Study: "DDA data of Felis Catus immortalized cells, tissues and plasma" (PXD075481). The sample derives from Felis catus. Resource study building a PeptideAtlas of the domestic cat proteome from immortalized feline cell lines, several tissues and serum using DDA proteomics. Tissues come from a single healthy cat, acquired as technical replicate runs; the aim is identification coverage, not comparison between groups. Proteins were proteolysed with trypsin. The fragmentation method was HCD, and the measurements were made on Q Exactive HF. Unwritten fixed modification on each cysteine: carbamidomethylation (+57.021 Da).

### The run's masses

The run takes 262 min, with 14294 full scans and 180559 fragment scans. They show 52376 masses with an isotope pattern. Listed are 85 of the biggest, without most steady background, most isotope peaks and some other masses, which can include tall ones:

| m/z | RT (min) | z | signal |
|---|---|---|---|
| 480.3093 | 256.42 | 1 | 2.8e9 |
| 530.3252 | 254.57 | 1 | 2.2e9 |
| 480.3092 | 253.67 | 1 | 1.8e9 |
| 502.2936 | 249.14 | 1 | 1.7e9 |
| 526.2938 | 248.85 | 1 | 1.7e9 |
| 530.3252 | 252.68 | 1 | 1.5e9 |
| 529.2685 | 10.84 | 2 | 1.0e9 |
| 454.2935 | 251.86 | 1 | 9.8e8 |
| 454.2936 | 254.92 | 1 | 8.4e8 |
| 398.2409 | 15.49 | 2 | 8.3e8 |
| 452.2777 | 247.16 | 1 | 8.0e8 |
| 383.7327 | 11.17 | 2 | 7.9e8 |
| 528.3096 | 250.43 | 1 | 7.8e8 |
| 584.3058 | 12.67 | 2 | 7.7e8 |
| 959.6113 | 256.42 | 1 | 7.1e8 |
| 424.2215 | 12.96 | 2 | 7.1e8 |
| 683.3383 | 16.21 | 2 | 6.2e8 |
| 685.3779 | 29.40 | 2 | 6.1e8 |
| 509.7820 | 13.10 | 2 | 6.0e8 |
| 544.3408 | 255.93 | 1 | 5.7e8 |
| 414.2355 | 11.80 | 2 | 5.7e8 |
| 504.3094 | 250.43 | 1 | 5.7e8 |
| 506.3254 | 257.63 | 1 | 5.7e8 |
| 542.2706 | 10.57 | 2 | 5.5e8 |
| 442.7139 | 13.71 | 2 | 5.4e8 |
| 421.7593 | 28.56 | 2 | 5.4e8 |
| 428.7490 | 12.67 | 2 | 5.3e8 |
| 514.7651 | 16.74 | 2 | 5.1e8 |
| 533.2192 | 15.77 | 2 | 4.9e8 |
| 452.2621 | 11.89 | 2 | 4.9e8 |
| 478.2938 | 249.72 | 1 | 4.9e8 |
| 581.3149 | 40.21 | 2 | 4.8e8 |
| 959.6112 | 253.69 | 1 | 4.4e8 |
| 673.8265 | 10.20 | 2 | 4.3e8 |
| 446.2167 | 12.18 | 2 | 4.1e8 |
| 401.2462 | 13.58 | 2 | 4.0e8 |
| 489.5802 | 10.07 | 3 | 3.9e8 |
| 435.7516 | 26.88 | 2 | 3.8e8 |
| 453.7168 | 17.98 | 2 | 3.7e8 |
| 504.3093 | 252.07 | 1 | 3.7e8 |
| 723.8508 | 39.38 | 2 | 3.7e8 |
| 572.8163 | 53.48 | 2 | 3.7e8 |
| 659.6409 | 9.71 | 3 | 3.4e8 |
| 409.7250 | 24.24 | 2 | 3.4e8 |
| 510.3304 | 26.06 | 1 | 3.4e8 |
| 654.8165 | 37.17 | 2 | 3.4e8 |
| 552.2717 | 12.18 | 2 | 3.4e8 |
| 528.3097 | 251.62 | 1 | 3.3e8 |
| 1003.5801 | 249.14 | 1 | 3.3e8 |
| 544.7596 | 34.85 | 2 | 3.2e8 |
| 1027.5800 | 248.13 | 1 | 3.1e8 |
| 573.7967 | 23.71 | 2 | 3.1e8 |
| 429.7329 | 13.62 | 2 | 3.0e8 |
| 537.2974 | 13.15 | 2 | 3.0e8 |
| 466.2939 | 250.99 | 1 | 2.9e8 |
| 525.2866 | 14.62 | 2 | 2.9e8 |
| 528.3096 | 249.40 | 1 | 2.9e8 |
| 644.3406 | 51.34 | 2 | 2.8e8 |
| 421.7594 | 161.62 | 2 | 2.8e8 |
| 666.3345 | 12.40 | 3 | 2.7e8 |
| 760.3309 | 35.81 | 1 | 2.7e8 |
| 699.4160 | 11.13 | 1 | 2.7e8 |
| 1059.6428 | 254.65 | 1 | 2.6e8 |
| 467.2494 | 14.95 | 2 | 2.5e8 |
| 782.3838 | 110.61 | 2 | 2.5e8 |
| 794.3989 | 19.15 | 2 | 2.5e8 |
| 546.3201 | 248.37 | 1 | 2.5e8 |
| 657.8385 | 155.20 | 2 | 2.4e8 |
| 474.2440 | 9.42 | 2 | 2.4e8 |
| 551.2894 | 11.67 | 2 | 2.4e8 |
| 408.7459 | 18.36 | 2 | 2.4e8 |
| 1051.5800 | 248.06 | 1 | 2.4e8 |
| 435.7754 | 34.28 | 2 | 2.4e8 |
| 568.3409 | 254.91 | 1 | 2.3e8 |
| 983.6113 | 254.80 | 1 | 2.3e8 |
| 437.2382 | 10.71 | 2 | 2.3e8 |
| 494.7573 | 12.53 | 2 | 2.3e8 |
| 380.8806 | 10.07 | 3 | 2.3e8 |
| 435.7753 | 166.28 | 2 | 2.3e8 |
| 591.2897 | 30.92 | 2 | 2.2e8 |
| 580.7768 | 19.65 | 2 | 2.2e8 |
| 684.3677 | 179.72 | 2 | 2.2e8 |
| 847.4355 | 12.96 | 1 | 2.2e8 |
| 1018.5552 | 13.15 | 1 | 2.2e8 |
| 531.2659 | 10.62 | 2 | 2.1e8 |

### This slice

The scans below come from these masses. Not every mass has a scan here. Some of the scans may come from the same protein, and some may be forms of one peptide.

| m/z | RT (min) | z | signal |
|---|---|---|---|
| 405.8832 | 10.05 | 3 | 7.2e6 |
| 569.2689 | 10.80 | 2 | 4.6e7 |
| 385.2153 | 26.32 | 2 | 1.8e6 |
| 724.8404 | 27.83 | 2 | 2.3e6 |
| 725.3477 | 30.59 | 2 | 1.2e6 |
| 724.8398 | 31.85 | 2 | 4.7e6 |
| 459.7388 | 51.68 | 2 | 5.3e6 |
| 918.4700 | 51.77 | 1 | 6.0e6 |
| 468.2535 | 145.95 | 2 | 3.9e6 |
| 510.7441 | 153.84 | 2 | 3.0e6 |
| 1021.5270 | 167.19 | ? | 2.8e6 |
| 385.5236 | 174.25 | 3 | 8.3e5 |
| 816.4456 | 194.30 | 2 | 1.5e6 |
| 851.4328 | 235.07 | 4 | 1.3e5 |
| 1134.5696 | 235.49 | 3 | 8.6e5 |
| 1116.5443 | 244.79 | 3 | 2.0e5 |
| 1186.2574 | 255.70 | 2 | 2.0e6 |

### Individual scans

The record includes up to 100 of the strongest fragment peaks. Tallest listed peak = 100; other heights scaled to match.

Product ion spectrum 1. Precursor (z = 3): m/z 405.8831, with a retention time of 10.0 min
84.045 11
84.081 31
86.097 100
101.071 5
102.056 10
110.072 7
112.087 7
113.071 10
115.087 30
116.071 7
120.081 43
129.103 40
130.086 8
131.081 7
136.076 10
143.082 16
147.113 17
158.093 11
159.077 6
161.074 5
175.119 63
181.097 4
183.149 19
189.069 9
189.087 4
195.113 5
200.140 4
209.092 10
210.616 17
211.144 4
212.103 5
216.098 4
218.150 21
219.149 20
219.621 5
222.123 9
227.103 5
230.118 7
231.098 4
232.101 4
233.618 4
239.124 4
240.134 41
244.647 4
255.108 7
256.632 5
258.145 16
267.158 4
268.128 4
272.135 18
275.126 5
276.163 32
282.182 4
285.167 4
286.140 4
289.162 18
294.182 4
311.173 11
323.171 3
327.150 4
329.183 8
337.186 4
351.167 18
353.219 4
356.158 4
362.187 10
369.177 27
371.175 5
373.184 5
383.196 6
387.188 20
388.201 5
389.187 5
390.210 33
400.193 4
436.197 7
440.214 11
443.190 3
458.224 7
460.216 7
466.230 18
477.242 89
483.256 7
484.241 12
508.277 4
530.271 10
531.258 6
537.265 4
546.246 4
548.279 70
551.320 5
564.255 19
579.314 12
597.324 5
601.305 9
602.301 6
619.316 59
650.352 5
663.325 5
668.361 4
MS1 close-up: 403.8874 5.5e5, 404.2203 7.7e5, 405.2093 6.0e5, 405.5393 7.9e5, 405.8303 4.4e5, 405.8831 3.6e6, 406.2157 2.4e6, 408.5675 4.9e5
Fragment annotation:
- y1 +R, 175.119
- y2 +N, 289.162
- y3 +T, 390.210
- y4 +S, 477.242
- y4 2+, 239.124
- y5 +A, 548.279
- y6 +A, 619.316
- b2 +EK, 258.145
- b3 +E, 387.188
- b4 +P, 484.241
- b5 +I, 597.324
- b6 +A, 668.361
- y1-NH3, 158.093
- y2-NH3, 272.135
- y3-NH3, 373.184
- y4-NH3, 460.216
- y4-H2O 2+, 230.118
- y5-H2O, 530.271
- y6-H2O, 601.305
- b2-H2O, 240.134
- b3-H2O, 369.177
- b4-H2O, 466.230
- b4-H2O 2+, 233.618
- b5-H2O, 579.314
- b6-H2O, 650.352
- a1, 102.056
- internal AA-CO, 115.087
- internal AS-CO, 131.081
- internal AA, 143.082
- internal AS, 159.077
- internal PI-CO, 183.149
- internal ST, 189.087
- internal EP-H2O, 209.092
- internal PI, 211.144
- internal TN, 216.098
- internal EP, 227.103
- internal PIA, 282.182
- internal PIAA, 353.219
- imm E-H2O, 84.045
- imm K-NH3, 84.081
- imm L/I, 86.097
- imm R-NH3, 112.087
Candidates:
1. EKEPIAASTNR, 99%

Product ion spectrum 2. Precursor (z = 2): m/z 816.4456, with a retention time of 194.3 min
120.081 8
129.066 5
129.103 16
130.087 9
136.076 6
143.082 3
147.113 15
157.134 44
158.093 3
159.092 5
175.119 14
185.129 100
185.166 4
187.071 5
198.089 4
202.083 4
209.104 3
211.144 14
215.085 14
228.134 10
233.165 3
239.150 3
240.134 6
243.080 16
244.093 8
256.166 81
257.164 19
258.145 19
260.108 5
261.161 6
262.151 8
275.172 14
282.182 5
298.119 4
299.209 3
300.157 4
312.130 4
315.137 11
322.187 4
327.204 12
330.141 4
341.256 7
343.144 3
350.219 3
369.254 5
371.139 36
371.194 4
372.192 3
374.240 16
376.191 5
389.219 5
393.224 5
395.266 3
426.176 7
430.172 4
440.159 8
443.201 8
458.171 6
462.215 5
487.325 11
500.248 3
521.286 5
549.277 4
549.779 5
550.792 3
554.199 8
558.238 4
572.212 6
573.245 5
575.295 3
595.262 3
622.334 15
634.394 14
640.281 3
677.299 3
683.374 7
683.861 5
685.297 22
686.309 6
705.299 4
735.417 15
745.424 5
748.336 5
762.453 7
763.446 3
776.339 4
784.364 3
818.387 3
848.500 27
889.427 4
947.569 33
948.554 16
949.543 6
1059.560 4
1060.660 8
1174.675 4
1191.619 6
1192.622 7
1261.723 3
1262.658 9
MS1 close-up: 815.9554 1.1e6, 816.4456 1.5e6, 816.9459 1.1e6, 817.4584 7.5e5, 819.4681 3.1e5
Fragment annotation:
- y1 +K, 147.113
- y2 +Q, 275.172
- y3 +V, 374.240
- y4 +L, 487.325
- y5 +F, 634.394
- y6 +Q, 762.453
- y9 +DQW, 1191.619
- y10 +A, 1262.658
- b2 +LA, 185.129
- b3 +A, 256.166
- b4 +L, 369.254
- b7 +ADQ, 683.374
- y1-H2O, 129.103
- y1-NH3, 130.087
- y2-H2O, 257.164
- y2-NH3, 258.145
- y6-NH3, 745.424
- y8-NH3, 1059.560
- a2, 157.134
- a4, 341.256
- internal LAD, 300.157
- internal AALA, 327.204
- internal ALAD, 371.194
- internal QFL, 389.219
- internal DQW, 430.172
- internal WQF, 462.215
- internal WQFL, 575.295
- imm F, 120.081
- imm W, 159.092
- y9 M+1, 1192.622
Candidates:
1. LAALADQWQFLVQK with an M+1 precursor, 90%

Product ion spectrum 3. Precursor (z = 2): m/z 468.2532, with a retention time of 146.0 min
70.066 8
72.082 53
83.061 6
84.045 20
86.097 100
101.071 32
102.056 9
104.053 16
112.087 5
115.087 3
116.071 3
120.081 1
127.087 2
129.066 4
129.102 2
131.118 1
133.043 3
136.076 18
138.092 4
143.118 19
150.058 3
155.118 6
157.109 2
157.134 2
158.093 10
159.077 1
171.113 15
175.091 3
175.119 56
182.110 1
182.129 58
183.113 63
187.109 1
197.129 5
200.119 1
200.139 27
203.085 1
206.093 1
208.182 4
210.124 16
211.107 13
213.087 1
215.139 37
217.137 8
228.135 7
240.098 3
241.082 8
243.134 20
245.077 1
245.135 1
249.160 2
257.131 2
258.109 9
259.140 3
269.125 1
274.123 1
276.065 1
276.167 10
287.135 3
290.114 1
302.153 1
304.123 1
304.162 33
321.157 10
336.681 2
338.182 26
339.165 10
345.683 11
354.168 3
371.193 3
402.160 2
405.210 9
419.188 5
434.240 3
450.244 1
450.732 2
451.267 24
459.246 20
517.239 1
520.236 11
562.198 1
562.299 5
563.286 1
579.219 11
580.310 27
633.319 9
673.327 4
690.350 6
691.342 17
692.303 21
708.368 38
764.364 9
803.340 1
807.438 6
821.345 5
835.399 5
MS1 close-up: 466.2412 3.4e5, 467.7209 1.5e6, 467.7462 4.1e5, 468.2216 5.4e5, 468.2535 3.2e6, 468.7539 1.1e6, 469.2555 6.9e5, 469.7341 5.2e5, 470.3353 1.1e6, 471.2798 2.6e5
Fragment annotation:
- y1 +R, 175.119
- y2 +Y, 338.182
- y3 +L, 451.267
- y4 +E, 580.310
- y5 +Q, 708.368
- y6 +V, 807.438
- b2 +QV, 228.135
- y1-H2O, 157.109
- y1-NH3, 158.093
- y2-NH3, 321.157
- y3-NH3, 434.240
- y4-H2O, 562.299
- y4-NH3, 563.286
- y5-NH3, 691.342
- y5-H2O 2+, 345.683
- b2-H2O, 210.124
- b2-NH3, 211.107
- b3-NH3, 339.165
- a1, 101.071
- a2, 200.139
- precursor-H2O 2+, 459.246
- internal QE-H2O, 240.098
- internal QE, 258.109
- internal QEL, 371.193
- imm V, 72.082
- imm E-H2O, 84.045
- imm L/I, 86.097
- imm E, 102.056
- imm R-NH3, 112.087
- imm Y, 136.076
Candidates:
1. QVQELYR, 99%
Apparently also in the isolation window: LELCDER [z=2] - b2 243.134, y2 304.162, y3 419.188, y4 579.219, y5 692.303, y6 821.345

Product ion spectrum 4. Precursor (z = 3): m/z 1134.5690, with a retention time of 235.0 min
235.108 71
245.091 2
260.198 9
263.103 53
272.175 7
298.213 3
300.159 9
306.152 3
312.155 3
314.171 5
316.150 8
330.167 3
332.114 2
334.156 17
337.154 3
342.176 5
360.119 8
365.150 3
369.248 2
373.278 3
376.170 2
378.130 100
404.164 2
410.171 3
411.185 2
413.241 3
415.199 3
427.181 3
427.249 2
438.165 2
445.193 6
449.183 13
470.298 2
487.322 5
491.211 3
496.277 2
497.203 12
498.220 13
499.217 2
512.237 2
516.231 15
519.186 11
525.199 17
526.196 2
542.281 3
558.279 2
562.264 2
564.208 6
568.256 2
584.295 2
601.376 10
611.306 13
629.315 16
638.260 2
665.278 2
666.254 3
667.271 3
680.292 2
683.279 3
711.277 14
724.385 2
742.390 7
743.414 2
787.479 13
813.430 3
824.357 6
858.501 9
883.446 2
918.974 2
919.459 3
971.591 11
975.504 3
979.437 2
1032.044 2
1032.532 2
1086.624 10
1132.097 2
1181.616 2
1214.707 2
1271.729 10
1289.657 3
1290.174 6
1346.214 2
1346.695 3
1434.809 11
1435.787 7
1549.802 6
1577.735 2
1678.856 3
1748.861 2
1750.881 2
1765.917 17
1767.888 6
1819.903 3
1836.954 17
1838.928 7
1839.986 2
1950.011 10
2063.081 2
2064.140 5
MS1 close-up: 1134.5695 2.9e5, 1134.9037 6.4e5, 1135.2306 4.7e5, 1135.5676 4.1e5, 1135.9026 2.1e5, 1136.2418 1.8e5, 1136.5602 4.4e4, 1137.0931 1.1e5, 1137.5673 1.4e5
Fragment annotation:
- y2 +LK, 260.198
- y3 +L, 373.278
- y4 +N, 487.322
- y5 +N, 601.376
- y7 +SV, 787.479
- y8 +A, 858.501
- y9 +L, 971.591
- y10 +D, 1086.624
- y11 +K, 1214.707
- y12 +G, 1271.729
- y13 +Y, 1434.809
- y14 +D, 1549.802
- y15 +E, 1678.856
- y16 +S, 1765.917
- y16 2+, 883.446
- y17 +A, 1836.954
- y17 2+, 918.974
- y18 +L, 1950.011
- y18 2+, 975.504
- y19 +L, 2063.081
- y19 2+, 1032.044
- y21 2+ +EA, 1132.097
- y22 2+ +V, 1181.616
- y24 2+ +SE, 1289.657
- y25 2+ +L, 1346.214
- b2 +DF, 263.103
- b3 +D, 378.130
- b4 +F, 525.199
- b5 +W, 711.277
- b6 +L, 824.357
- y4-NH3, 470.298
- y16-NH3, 1748.861
- y17-NH3, 1819.903
- b2-H2O, 245.091
- b3-H2O, 360.119
- a2, 235.108
- a4, 497.203
- a5, 683.279
- internal ALL, 298.213
- internal LSE-H2O, 312.155
- internal EAL, 314.171
- internal SEV, 316.150
- internal LSE, 330.167
- internal FW, 334.156
- internal NNL, 342.176
- internal ALLA, 369.248
- internal FDF, 410.171
- internal VEAL, 413.241
- internal SEVE, 445.193
- internal DFW, 449.183
- internal DFWL, 562.264
Candidates:
1. DFDFWLSEVEALLASEDYGKDLASVNNLLK, 99%

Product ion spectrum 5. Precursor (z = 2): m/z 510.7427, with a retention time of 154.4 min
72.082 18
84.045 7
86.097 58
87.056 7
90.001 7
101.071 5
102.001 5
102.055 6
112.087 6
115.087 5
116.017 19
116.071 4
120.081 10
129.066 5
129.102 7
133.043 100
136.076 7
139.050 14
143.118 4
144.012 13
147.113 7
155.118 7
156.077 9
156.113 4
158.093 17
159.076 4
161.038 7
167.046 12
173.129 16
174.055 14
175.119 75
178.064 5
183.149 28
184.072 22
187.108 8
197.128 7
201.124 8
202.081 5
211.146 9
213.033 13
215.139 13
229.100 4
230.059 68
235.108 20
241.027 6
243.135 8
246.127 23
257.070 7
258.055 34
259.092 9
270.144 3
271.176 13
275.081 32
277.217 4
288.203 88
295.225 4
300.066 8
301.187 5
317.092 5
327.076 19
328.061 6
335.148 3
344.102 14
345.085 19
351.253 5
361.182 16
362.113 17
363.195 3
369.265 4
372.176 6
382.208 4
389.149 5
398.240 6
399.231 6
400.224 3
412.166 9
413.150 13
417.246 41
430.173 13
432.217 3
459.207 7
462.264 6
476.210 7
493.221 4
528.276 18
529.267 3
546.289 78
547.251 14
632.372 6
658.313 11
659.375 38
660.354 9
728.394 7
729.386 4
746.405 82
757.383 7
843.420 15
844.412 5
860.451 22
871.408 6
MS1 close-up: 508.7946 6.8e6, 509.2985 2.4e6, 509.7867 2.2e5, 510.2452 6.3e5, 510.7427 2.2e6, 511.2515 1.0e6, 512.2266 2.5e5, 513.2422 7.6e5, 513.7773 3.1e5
Fragment annotation:
- y1 +R, 175.119
- y2 +I, 288.203
- y3 +E, 417.246
- y4 +E, 546.289
- y5 +L, 659.375
- y6 +S, 746.405
- y7 +N, 860.451
- b2 +CN, 275.081
- b3 +S, 362.113
- y1-NH3, 158.093
- y2-NH3, 271.176
- y3-H2O, 399.231
- y4-H2O, 528.276
- y4-NH3, 529.267
- y6-H2O, 728.394
- y7-NH3, 843.420
- b2-H2O, 257.070
- b2-NH3, 258.055
- b3-H2O, 344.102
- b3-NH3, 345.085
- a1, 133.043
- internal SL-CO, 173.129
- internal NS-H2O, 184.072
- internal SL, 201.124
- internal NS, 202.081
- internal LE-CO, 215.139
- internal LE, 243.135
- internal EE, 259.092
- internal LEE, 372.176
- internal SLEE, 459.207
- imm E-H2O, 84.045
- imm L/I, 86.097
- imm N, 87.056
- imm E, 102.055
- imm R-NH3, 112.087
Candidates:
1. CNSLEEIR, 99%

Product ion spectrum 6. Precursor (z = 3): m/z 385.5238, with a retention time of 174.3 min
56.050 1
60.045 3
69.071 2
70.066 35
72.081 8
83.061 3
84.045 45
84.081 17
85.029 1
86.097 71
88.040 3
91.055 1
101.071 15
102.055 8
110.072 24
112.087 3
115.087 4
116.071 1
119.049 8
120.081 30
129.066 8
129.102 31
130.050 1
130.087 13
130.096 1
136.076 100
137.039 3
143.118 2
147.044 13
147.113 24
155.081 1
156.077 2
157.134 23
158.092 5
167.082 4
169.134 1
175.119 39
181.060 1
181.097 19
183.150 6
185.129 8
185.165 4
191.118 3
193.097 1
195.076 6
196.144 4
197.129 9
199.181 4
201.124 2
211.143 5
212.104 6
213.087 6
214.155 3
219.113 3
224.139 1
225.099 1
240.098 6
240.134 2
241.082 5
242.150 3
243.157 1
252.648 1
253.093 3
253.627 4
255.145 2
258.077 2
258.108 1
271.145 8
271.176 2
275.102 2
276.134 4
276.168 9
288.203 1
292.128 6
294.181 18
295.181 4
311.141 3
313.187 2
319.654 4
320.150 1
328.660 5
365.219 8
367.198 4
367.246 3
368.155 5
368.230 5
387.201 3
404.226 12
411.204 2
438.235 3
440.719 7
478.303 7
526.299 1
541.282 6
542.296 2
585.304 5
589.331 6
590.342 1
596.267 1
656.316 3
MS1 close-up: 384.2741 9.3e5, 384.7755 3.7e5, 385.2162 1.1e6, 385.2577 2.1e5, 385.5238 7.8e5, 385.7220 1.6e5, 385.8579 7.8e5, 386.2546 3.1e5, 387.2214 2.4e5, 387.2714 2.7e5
Fragment annotation:
- y1 +R, 175.119
- y2 +T, 276.168
- y3 +Q, 404.226
- y4 +H, 541.282
- y4 2+, 271.145
- y5 +D, 656.316
- y5 2+, 328.660
- b2 +QE, 258.108
- y1-NH3, 158.092
- y3-NH3, 387.201
- y5-H2O 2+, 319.654
- y5-NH3 2+, 320.150
- y7-NH3 2+, 440.719
- b2-H2O, 240.098
- b2-NH3, 241.082
- b3-H2O, 368.155
- b5-H2O, 596.267
- a1, 101.071
- imm E-H2O, 84.045
- imm L/I, 86.097
- imm D, 88.040
- imm E, 102.055
- imm H, 110.072
- imm R-NH3, 112.087
Candidates:
1. QEQIDHQTR, 99%

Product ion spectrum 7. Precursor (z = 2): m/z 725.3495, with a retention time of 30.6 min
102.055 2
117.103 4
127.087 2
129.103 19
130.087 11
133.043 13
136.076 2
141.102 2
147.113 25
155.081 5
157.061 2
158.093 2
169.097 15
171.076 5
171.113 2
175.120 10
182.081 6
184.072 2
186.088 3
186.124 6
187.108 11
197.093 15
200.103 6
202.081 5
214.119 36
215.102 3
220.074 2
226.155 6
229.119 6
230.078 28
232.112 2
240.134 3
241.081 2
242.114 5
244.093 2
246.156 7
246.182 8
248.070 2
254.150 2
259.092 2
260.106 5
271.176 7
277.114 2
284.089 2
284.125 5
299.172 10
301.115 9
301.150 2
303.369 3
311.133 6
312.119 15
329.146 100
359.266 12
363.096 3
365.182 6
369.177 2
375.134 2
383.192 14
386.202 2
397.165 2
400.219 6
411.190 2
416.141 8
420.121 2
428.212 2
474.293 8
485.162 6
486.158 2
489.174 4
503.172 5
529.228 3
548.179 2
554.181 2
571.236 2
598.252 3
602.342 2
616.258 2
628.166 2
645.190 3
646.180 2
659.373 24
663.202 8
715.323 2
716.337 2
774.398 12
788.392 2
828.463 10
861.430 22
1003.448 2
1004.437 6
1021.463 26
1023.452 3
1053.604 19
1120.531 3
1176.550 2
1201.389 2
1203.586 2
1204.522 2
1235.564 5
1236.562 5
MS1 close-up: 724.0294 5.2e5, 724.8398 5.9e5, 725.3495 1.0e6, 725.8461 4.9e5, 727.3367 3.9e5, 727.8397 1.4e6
Fragment annotation:
- y1 +K, 147.113
- y2 +V, 246.182
- y3 +L, 359.266
- y4 +D, 474.293
- y6 +GQ, 659.373
- y7 +N[+0.9840], 774.398
- y8 +S, 861.430
- y9 +C, 1021.463
- y10 +V, 1120.531
- y11 +D, 1235.564
- b2 +VN, 214.119
- b3 +D, 329.146
- b4 +V, 428.212
- y1-H2O, 129.103
- y1-NH3, 130.087
- y9-H2O, 1003.448
- y9-NH3, 1004.437
- b2-NH3, 197.093
- b3-H2O, 311.133
- b3-NH3, 312.119
- b4-NH3, 411.190
- a2, 186.124
- a3, 301.150
- a4, 400.219
- internal GQ-CO, 158.093
- internal GQ, 186.088
- internal DV-CO, 187.108
- internal ND-CO, 202.081
- internal DV, 215.102
- internal CS-CO, 220.074
- internal DL, 229.119
- internal ND, 230.078
- internal VC-CO, 232.112
- internal QD, 244.093
- internal CS, 248.070
- internal VC, 260.106
- internal N[+0.9840]GQ, 301.115
- internal CSN[+0.9840], 363.096
- internal DVC, 375.134
- internal N[+0.9840]GQD, 416.141
- internal CSN[+0.9840]G, 420.121
- internal NDVC, 489.174
- imm C(cam), 133.043
- y11 M+1, 1236.562
Candidates:
1. VNDVCSN[+0.9840]GQDLVK with an M+1 precursor, 90%

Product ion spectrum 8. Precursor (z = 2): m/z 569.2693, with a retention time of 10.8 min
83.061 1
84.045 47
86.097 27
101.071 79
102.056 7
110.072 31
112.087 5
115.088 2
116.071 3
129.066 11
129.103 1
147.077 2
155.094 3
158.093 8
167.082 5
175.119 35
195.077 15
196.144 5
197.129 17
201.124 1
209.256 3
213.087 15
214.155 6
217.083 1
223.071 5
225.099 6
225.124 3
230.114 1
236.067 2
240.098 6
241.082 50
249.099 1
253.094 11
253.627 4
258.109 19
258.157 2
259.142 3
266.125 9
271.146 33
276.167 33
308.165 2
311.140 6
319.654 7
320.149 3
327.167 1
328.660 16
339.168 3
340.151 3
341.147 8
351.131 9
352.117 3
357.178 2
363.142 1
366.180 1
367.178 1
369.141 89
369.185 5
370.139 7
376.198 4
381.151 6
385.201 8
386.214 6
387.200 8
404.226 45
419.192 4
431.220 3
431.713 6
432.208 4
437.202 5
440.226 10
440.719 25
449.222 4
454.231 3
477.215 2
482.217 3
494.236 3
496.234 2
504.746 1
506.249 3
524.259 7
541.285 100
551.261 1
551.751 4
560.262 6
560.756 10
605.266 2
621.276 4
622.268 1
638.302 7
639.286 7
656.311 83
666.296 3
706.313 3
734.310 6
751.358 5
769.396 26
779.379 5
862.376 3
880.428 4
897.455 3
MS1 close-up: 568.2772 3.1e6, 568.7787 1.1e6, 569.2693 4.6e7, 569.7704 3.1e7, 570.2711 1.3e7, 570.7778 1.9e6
Against scan 6, this peptide measures about 17.03 Da lighter. Shared peaks include scan 6's y1, y2, y3, y4, y4 2+, y5 and y5 2+. Shifted by that mass: that scan's b2 to 241.082.
Fragment annotation:
- y1 +R, 175.119
- y2 +T, 276.167
- y3 +Q, 404.226
- y4 +H, 541.285
- y4 2+, 271.146
- y5 +D, 656.311
- y5 2+, 328.660
- y6 +I, 769.396
- y6 2+, 385.201
- y7 +Q, 897.455
- b2 +[-17.0265]-QE, 241.082
- b3 +Q, 369.141
- b6 +IDH, 734.310
- b7 +Q, 862.376
- y1-NH3, 158.093
- y2-H2O, 258.157
- y2-NH3, 259.142
- y3-H2O, 386.214
- y3-NH3, 387.200
- y4-NH3, 524.259
- y5-H2O, 638.302
- y5-NH3, 639.286
- y5-H2O 2+, 319.654
- y5-NH3 2+, 320.149
- y6-H2O 2+, 376.198
- y7-NH3, 880.428
- y7-H2O 2+, 440.226
- y7-NH3 2+, 440.719
- y8-H2O 2+, 504.746
- b2-H2O, 223.071
- b3-H2O, 351.131
- b3-NH3, 352.117
- a1, 84.045
- a2, 213.087
- a3, 341.147
- a6, 706.313
- precursor-H2O 2+, 560.262
- precursor-NH3 2+, 560.756
- internal DH-CO, 225.099
- internal QT, 230.114
- internal EQ-H2O, 240.098
- internal DH, 253.094
- internal EQ, 258.109
- internal HQ, 266.125
- internal QID, 357.178
- internal IDH, 366.180
- internal DHQ, 381.151
- internal QIDH, 494.236
- imm L/I, 86.097
- imm Q, 101.071
- imm E, 102.056
- imm H, 110.072
- imm R-NH3, 112.087
Candidates:
1. [-17.0265]-QEQIDHQTR, 99%

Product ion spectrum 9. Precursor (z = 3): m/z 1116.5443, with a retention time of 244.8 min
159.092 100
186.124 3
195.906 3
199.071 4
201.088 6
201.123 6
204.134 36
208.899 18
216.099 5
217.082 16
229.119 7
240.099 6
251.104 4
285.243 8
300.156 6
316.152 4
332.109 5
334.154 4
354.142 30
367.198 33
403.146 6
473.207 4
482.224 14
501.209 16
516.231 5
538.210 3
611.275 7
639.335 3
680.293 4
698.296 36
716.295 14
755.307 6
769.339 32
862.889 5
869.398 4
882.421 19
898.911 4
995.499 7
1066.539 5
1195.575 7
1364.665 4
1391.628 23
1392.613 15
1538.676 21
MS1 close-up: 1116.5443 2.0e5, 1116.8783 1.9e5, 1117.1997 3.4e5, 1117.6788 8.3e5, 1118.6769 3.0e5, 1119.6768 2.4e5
Fragment annotation:
- y2 +GK, 204.134
- y3 +Y, 367.198
- y4 +D, 482.224
- y5 +E, 611.275
- y6 +S, 698.296
- y7 +A, 769.339
- y8 +L, 882.421
- y9 +L, 995.499
- y10 +A, 1066.539
- y11 +E, 1195.575
- b2 +[-17.0265]-QQ, 240.099
- b3 +N, 354.142
- b4 +F, 501.209
- b6 +NT, 716.295
- b12, 1391.628
- b13 +F, 1538.676
- b14 2+ +W, 862.889
- y2-H2O, 186.124
- y6-H2O, 680.293
- b7-H2O, 755.307
- internal SE-H2O, 199.071
- internal EA, 201.088
- internal LS, 201.123
- internal NT, 216.099
- internal SE, 217.082
- internal EV, 229.119
- internal VEA, 300.156
- internal SEV, 316.152
- internal SED, 332.109
- internal FW, 334.154
- internal ASED, 403.146
- imm W, 159.092
Candidates:
1. [-17.0265]-QQNFNTGIKDFDFWLSEVEALLASEDYGK, 99%

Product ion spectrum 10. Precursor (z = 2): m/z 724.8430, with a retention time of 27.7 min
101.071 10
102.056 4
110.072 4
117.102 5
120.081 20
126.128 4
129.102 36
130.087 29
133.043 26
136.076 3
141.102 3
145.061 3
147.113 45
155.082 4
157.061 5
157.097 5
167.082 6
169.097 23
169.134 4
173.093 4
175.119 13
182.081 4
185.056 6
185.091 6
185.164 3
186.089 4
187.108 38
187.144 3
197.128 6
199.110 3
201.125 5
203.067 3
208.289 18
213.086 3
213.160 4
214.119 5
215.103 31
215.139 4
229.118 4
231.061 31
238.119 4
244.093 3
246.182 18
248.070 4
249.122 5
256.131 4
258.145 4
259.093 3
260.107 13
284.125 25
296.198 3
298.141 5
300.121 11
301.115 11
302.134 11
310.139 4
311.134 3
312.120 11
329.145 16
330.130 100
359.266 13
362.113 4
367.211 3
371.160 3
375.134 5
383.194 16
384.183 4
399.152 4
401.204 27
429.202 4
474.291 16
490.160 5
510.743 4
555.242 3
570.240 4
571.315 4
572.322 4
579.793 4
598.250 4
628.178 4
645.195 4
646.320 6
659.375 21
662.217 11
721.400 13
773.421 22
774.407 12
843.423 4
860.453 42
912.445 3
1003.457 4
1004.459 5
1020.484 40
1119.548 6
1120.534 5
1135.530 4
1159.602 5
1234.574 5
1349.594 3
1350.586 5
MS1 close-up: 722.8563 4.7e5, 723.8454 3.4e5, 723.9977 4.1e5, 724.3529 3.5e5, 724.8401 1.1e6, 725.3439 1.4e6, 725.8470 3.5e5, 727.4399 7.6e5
Fragment annotation:
- y1 +K, 147.113
- y2 +V, 246.182
- y3 +L, 359.266
- y4 +D, 474.291
- y6 +GQ, 659.375
- y7 +N, 773.421
- y8 +S, 860.453
- y9 +C, 1020.484
- y9 2+, 510.743
- y10 +V, 1119.548
- y11 +D, 1234.574
- y12 +N[+0.9840], 1349.594
- b2 +VN[+0.9840], 215.103
- b3 +D, 330.130
- b4 +V, 429.202
- y1-H2O, 129.102
- y1-NH3, 130.087
- y8-NH3, 843.423
- y9-NH3, 1003.457
- b3-H2O, 312.120
- a2, 187.108
- a3, 302.134
- a4, 401.204
- internal LV-CO, 185.164
- internal GQ, 186.089
- internal DL-CO, 201.125
- internal N[+0.9840]D-CO, 203.067
- internal LV, 213.160
- internal DL, 229.118
- internal N[+0.9840]D, 231.061
- internal QD, 244.093
- internal CS, 248.070
- internal VC, 260.107
- internal GQD, 301.115
- internal CSN, 362.113
- internal DVC, 375.134
- internal N[+0.9840]DVC, 490.160
- imm Q, 101.071
- imm C(cam), 133.043
- y9-NH3 M+1, 1004.459
Candidates:
1. VN[+0.9840]DVCSNGQDLVK, 98%

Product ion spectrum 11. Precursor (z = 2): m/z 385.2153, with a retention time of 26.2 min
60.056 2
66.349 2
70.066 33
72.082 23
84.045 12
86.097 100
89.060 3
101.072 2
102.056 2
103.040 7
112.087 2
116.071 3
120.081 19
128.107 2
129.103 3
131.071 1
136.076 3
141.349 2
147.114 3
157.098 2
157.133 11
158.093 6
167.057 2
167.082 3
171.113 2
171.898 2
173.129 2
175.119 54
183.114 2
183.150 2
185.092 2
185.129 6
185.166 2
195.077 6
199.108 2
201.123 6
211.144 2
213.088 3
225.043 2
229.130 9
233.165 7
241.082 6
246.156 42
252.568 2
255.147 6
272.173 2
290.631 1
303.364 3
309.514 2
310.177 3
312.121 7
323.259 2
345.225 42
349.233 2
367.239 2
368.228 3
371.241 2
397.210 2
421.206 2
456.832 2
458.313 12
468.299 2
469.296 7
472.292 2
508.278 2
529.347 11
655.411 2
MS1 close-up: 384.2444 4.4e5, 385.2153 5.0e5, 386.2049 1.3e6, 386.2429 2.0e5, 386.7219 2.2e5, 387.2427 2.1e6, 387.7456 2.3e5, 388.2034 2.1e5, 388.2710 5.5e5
Fragment annotation:
- y1 +R, 175.119
- y2 +A, 246.156
- y3 +V, 345.225
- y4 +L, 458.313
- y5 +A, 529.347
- b2 +[-17.0265]-QE, 241.082
- b3 +A, 312.121
- y1-NH3, 158.093
- y2-NH3, 229.130
- a1, 84.045
- a2, 213.088
- internal AL-CO, 157.133
- internal VA, 171.113
- internal AL, 185.129
- imm V, 72.082
- imm L/I, 86.097
- imm Q, 101.072
- imm E, 102.056
- imm R-NH3, 112.087
Candidates:
1. [-17.0265]-QEALVAR, 99%

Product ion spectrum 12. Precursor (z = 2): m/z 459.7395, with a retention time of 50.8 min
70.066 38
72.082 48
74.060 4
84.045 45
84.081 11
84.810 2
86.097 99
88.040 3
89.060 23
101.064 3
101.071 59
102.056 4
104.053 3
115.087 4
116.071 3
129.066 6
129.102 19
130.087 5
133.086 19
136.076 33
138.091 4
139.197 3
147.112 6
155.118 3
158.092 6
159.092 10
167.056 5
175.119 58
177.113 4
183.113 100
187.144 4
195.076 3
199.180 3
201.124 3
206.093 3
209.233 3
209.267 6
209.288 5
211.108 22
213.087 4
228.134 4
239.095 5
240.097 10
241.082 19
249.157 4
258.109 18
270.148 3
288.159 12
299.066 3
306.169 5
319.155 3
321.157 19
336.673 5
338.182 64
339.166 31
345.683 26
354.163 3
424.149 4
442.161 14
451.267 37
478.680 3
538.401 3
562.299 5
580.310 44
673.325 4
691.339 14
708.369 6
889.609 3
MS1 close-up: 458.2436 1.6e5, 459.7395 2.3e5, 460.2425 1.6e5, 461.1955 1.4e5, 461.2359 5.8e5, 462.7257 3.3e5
Compared with scan 3, this peptide measures about 17.03 Da lighter. Shared peaks include scan 3's y1, y2, y3, y4 and y5. Moved by the same mass: scan 3's b2 to 211.108.
Fragment annotation:
- y1 +R, 175.119
- y2 +Y, 338.182
- y3 +L, 451.267
- y4 +E, 580.310
- y5 +Q, 708.369
- b2 +[-17.0265]-QV, 211.108
- b3 +Q, 339.166
- y1-NH3, 158.092
- y4-H2O, 562.299
- y5-NH3, 691.339
- y5-H2O 2+, 345.683
- b3-H2O, 321.157
- a1, 84.045
- a2, 183.113
- internal VQ, 228.134
- internal QE-H2O, 240.097
- internal QE, 258.109
- imm V, 72.082
- imm L/I, 86.097
- imm Q, 101.071
- imm E, 102.056
- imm Y, 136.076
Candidates:
1. [-17.0265]-QVQELYR, 98%

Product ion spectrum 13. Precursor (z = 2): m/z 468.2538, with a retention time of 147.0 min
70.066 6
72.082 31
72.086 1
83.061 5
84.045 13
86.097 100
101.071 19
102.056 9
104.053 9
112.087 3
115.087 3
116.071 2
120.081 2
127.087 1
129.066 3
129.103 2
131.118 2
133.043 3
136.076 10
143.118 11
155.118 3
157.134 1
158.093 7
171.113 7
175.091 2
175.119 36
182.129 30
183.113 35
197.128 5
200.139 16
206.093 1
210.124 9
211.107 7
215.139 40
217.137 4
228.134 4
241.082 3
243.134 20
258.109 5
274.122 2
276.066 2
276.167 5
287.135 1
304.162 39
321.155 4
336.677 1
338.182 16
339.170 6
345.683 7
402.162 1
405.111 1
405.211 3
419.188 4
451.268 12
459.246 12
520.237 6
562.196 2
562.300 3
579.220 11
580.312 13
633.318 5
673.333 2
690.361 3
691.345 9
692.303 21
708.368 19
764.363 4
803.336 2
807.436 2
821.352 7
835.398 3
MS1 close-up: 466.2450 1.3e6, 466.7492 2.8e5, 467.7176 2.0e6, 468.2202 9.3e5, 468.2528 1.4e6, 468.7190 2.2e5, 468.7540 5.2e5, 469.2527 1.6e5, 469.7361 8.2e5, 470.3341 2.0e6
The same precursor as scan 3. The peaks in common include that scan's b2, y1, y2, y3, y4, y5 and y6.
Fragment annotation:
- y1 +R, 175.119
- y2 +Y, 338.182
- y3 +L, 451.268
- y4 +E, 580.312
- y5 +Q, 708.368
- y6 +V, 807.436
- b2 +QV, 228.134
- y1-NH3, 158.093
- y2-NH3, 321.155
- y4-H2O, 562.300
- y5-H2O, 690.361
- y5-NH3, 691.345
- y5-H2O 2+, 345.683
- b2-H2O, 210.124
- b2-NH3, 211.107
- b3-NH3, 339.170
- a1, 101.071
- a2, 200.139
- precursor-H2O 2+, 459.246
- internal QE, 258.109
- imm V, 72.082
- imm E-H2O, 84.045
- imm L/I, 86.097
- imm E, 102.056
- imm R-NH3, 112.087
- imm Y, 136.076
Candidates:
1. QVQELYR, 99%
Apparently also in the isolation window: LELCDER [z=2] - b2 243.134, y2 304.162, y3 419.188, y4 579.220, y5 692.303, y6 821.352

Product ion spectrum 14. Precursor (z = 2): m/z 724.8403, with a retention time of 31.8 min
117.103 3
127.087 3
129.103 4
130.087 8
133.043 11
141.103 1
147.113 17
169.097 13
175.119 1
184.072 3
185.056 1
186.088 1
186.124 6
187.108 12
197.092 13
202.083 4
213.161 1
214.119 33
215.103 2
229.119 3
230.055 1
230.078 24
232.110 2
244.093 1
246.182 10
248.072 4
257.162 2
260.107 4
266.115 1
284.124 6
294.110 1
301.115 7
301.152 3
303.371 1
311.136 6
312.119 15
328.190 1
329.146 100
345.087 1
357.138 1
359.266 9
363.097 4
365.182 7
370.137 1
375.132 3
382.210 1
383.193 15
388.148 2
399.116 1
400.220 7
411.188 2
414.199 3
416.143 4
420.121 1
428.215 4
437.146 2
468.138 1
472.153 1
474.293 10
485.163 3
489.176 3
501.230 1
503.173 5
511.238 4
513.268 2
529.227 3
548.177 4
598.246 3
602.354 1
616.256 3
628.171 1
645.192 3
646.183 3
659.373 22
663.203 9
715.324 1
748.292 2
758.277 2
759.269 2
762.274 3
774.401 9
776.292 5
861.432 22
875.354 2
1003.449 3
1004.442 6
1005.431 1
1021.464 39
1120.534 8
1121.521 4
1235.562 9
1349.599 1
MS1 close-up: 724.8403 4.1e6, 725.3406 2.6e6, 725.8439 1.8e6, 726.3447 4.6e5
The same precursor as scan 10, but 4 min later. A modification may sit on another residue here, which would move the fragments between the two sites. Recurring here: that scan's y1, y2, y3, y4, y6 and y12.
Fragment annotation:
- y1 +K, 147.113
- y2 +V, 246.182
- y3 +L, 359.266
- y4 +D, 474.293
- y5 +Q, 602.354
- y6 +G, 659.373
- y7 +N[+0.9840], 774.401
- y8 +S, 861.432
- y9 +C, 1021.464
- y9 2+, 511.238
- y10 +V, 1120.534
- y11 +D, 1235.562
- y12 +N, 1349.599
- b2 +VN, 214.119
- b3 +D, 329.146
- b4 +V, 428.215
- y1-H2O, 129.103
- y1-NH3, 130.087
- y9-H2O, 1003.449
- y9-NH3, 1004.442
- b2-NH3, 197.092
- b3-H2O, 311.136
- b3-NH3, 312.119
- b4-NH3, 411.188
- a2, 186.124
- a3, 301.152
- a4, 400.220
- internal GQ, 186.088
- internal DV-CO, 187.108
- internal ND-CO, 202.083
- internal LV, 213.161
- internal DV, 215.103
- internal DL, 229.119
- internal ND, 230.078
- internal VC-CO, 232.110
- internal QD, 244.093
- internal CS, 248.072
- internal VC, 260.107
- internal N[+0.9840]GQ, 301.115
- internal CSN[+0.9840]-H2O, 345.087
- internal CSN[+0.9840], 363.097
- internal DVC, 375.132
- internal SN[+0.9840]GQ, 388.148
- internal GQDL, 414.199
- internal N[+0.9840]GQD, 416.143
- internal CSN[+0.9840]G, 420.121
- internal NDVC, 489.176
- imm C(cam), 133.043
Candidates:
1. VNDVCSN[+0.9840]GQDLVK, 99%

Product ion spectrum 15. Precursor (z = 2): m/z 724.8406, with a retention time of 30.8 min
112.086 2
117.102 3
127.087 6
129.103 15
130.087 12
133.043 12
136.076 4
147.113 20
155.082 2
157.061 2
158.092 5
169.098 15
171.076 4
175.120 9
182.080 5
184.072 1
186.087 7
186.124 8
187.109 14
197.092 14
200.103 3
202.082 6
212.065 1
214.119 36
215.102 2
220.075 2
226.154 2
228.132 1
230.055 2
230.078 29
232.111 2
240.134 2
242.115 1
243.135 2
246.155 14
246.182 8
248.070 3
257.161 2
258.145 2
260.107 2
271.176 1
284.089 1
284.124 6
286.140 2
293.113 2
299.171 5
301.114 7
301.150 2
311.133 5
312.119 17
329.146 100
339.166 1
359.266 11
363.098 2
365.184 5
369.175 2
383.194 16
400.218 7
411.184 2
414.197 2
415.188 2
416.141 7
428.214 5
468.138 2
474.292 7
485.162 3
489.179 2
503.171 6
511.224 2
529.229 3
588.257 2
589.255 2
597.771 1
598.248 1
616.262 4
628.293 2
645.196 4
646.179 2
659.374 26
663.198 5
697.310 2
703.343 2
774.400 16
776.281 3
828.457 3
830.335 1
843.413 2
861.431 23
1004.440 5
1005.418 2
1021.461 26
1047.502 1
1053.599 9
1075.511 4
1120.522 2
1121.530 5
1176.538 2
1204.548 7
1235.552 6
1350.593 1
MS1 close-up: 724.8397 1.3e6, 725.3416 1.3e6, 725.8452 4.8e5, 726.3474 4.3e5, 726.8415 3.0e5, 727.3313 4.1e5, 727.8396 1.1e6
Same precursor as scan 14. Recurring here: scan 14's y3, y4, y6, y7, y8, y9, y10 and y11.
Fragment annotation:
- y1 +K, 147.113
- y2 +V, 246.182
- y3 +L, 359.266
- y4 +D, 474.292
- y6 +GQ, 659.374
- y7 +N[+0.9840], 774.400
- y8 +S, 861.431
- y9 +C, 1021.461
- y10 +V, 1120.522
- y11 +D, 1235.552
- b2 +VN, 214.119
- b3 +D, 329.146
- b4 +V, 428.214
- y1-H2O, 129.103
- y1-NH3, 130.087
- y8-H2O, 843.413
- y9-NH3, 1004.440
- b2-NH3, 197.092
- b3-H2O, 311.133
- b3-NH3, 312.119
- b4-NH3, 411.184
- a2, 186.124
- a3, 301.150
- a4, 400.218
- internal GQ-CO, 158.092
- internal GQ, 186.087
- internal DV-CO, 187.109
- internal ND-CO, 202.082
- internal DV, 215.102
- internal CS-CO, 220.075
- internal ND, 230.078
- internal VC-CO, 232.111
- internal CS, 248.070
- internal VC, 260.107
- internal N[+0.9840]GQ, 301.114
- internal CSN[+0.9840], 363.098
- internal GQDL, 414.197
- internal N[+0.9840]GQD, 416.141
- internal NDVC, 489.179
- imm C(cam), 133.043
Candidates:
1. VNDVCSN[+0.9840]GQDLVK, 99%

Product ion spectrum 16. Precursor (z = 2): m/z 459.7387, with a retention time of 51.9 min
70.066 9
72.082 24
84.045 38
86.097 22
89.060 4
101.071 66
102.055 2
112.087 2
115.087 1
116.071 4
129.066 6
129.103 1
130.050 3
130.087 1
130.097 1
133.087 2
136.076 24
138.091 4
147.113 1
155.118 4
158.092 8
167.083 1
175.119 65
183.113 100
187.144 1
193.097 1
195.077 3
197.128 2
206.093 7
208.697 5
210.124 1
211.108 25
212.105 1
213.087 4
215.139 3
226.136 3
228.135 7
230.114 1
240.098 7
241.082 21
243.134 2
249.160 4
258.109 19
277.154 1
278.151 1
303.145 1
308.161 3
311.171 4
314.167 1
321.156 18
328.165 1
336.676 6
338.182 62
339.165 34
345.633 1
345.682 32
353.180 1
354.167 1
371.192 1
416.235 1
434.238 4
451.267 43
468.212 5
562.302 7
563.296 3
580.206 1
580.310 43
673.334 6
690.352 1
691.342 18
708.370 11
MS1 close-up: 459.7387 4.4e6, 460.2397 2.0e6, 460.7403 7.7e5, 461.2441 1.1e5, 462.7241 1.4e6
Same precursor as scan 12. The peaks in common include that scan's b2, b3, y1, y2, y3, y4 and y5.
Fragment annotation:
- y1 +R, 175.119
- y2 +Y, 338.182
- y3 +L, 451.267
- y4 +E, 580.310
- y5 +Q, 708.370
- b2 +[-17.0265]-QV, 211.108
- b3 +Q, 339.165
- b4 +E, 468.212
- y1-NH3, 158.092
- y3-NH3, 434.238
- y4-H2O, 562.302
- y5-H2O, 690.352
- y5-NH3, 691.342
- y5-H2O 2+, 345.682
- b2-H2O, 193.097
- b3-H2O, 321.156
- a1, 84.045
- a2, 183.113
- a3, 311.171
- internal EL-CO, 215.139
- internal VQ, 228.135
- internal QE-CO, 230.114
- internal QE-H2O, 240.098
- internal EL, 243.134
- internal LY-CO, 249.160
- internal QE, 258.109
- internal LY, 277.154
- internal QEL-H2O, 353.180
- internal QEL, 371.192
- imm V, 72.082
- imm L/I, 86.097
- imm Q, 101.071
- imm E, 102.055
- imm R-NH3, 112.087
- imm Y, 136.076
Candidates:
1. [-17.0265]-QVQELYR, 98%

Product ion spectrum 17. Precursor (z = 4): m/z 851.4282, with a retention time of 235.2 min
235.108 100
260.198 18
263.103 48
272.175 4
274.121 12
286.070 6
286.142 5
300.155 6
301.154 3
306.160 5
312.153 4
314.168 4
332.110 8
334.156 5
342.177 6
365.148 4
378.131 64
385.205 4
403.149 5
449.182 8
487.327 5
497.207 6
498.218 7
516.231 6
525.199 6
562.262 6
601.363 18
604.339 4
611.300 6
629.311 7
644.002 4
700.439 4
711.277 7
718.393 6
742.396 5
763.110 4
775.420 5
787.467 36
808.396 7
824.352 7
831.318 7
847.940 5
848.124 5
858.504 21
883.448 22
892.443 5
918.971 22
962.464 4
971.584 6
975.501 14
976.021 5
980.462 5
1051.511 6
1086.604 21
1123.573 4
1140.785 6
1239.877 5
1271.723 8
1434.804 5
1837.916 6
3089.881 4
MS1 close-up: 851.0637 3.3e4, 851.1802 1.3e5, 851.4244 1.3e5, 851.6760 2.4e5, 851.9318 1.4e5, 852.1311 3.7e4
Fragment annotation:
- y2 +LK, 260.198
- y4 +NL, 487.327
- y5 +N, 601.363
- y6 +V, 700.439
- y7 +S, 787.467
- y8 +A, 858.504
- y9 +L, 971.584
- y10 +D, 1086.604
- y12 +GK, 1271.723
- y13 +Y, 1434.804
- y14 2+ +D, 775.420
- y16 2+ +SE, 883.448
- y17 2+ +A, 918.971
- y18 2+ +L, 975.501
- b2 +DF, 263.103
- b3 +D, 378.131
- b4 +F, 525.199
- b5 +W, 711.277
- b6 +L, 824.352
- y21-NH3 2+, 1123.573
- a2, 235.108
- a4, 497.207
- internal VEA, 300.155
- internal FW-CO, 306.160
- internal SED, 332.110
- internal FW, 334.156
- internal NNL, 342.177
- internal ASED, 403.149
- internal DFW, 449.182
- internal DFWL, 562.262
Candidates:
1. DFDFWLSEVEALLASEDYGKDLASVNNLLK with an M+1 precursor, 99%

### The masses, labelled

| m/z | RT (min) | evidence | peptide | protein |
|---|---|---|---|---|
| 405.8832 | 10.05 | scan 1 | EKEPIAASTNR | SPTAN1 |
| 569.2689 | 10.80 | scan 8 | [-17.0265]-QEQIDHQTR | SPTAN1 |
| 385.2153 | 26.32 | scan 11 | [-17.0265]-QEALVAR | SPTAN1 |
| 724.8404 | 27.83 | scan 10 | VN[+0.9840]DVCSNGQDLVK | SPTAN1 |
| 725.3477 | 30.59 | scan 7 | VNDVCSN[+0.9840]GQDLVK with an M+1 precursor | SPTAN1 |
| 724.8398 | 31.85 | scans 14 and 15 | VNDVCSN[+0.9840]GQDLVK | SPTAN1 |
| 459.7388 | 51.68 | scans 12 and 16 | [-17.0265]-QVQELYR | SPTAN1 |
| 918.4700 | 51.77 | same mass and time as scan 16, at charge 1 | [-17.0265]-QVQELYR | SPTAN1 |
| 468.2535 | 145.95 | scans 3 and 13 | QVQELYR | SPTAN1 |
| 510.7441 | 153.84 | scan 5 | CNSLEEIR | SPTAN1 |
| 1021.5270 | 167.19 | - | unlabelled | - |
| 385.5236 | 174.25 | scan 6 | QEQIDHQTR | SPTAN1 |
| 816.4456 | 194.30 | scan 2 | LAALADQWQFLVQK with an M+1 precursor | SPTAN1 |
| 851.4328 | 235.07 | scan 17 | DFDFWLSEVEALLASEDYGKDLASVNNLLK with an M+1 precursor | SPTAN1 |
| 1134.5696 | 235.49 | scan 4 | DFDFWLSEVEALLASEDYGKDLASVNNLLK | SPTAN1 |
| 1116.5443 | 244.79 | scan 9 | [-17.0265]-QQNFNTGIKDFDFWLSEVEALLASEDYGK | SPTAN1 |
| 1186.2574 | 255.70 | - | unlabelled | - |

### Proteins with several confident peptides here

- Scans 1, 2, 3, 4, 5, 6, 7, 8, 9, 10, 11, 12, 13, 14, 15, 16 and 17: 9 peptides of Spectrin alpha, non-erythrocytic 1 (SPTAN1, A0ABI8AFI9). These scans cover residues 759-765, 802-812, 1046-1054, 1068-1074, 1638-1651, 1665-1703, 1931-1943 and 2125-2132 of its 2498 residues.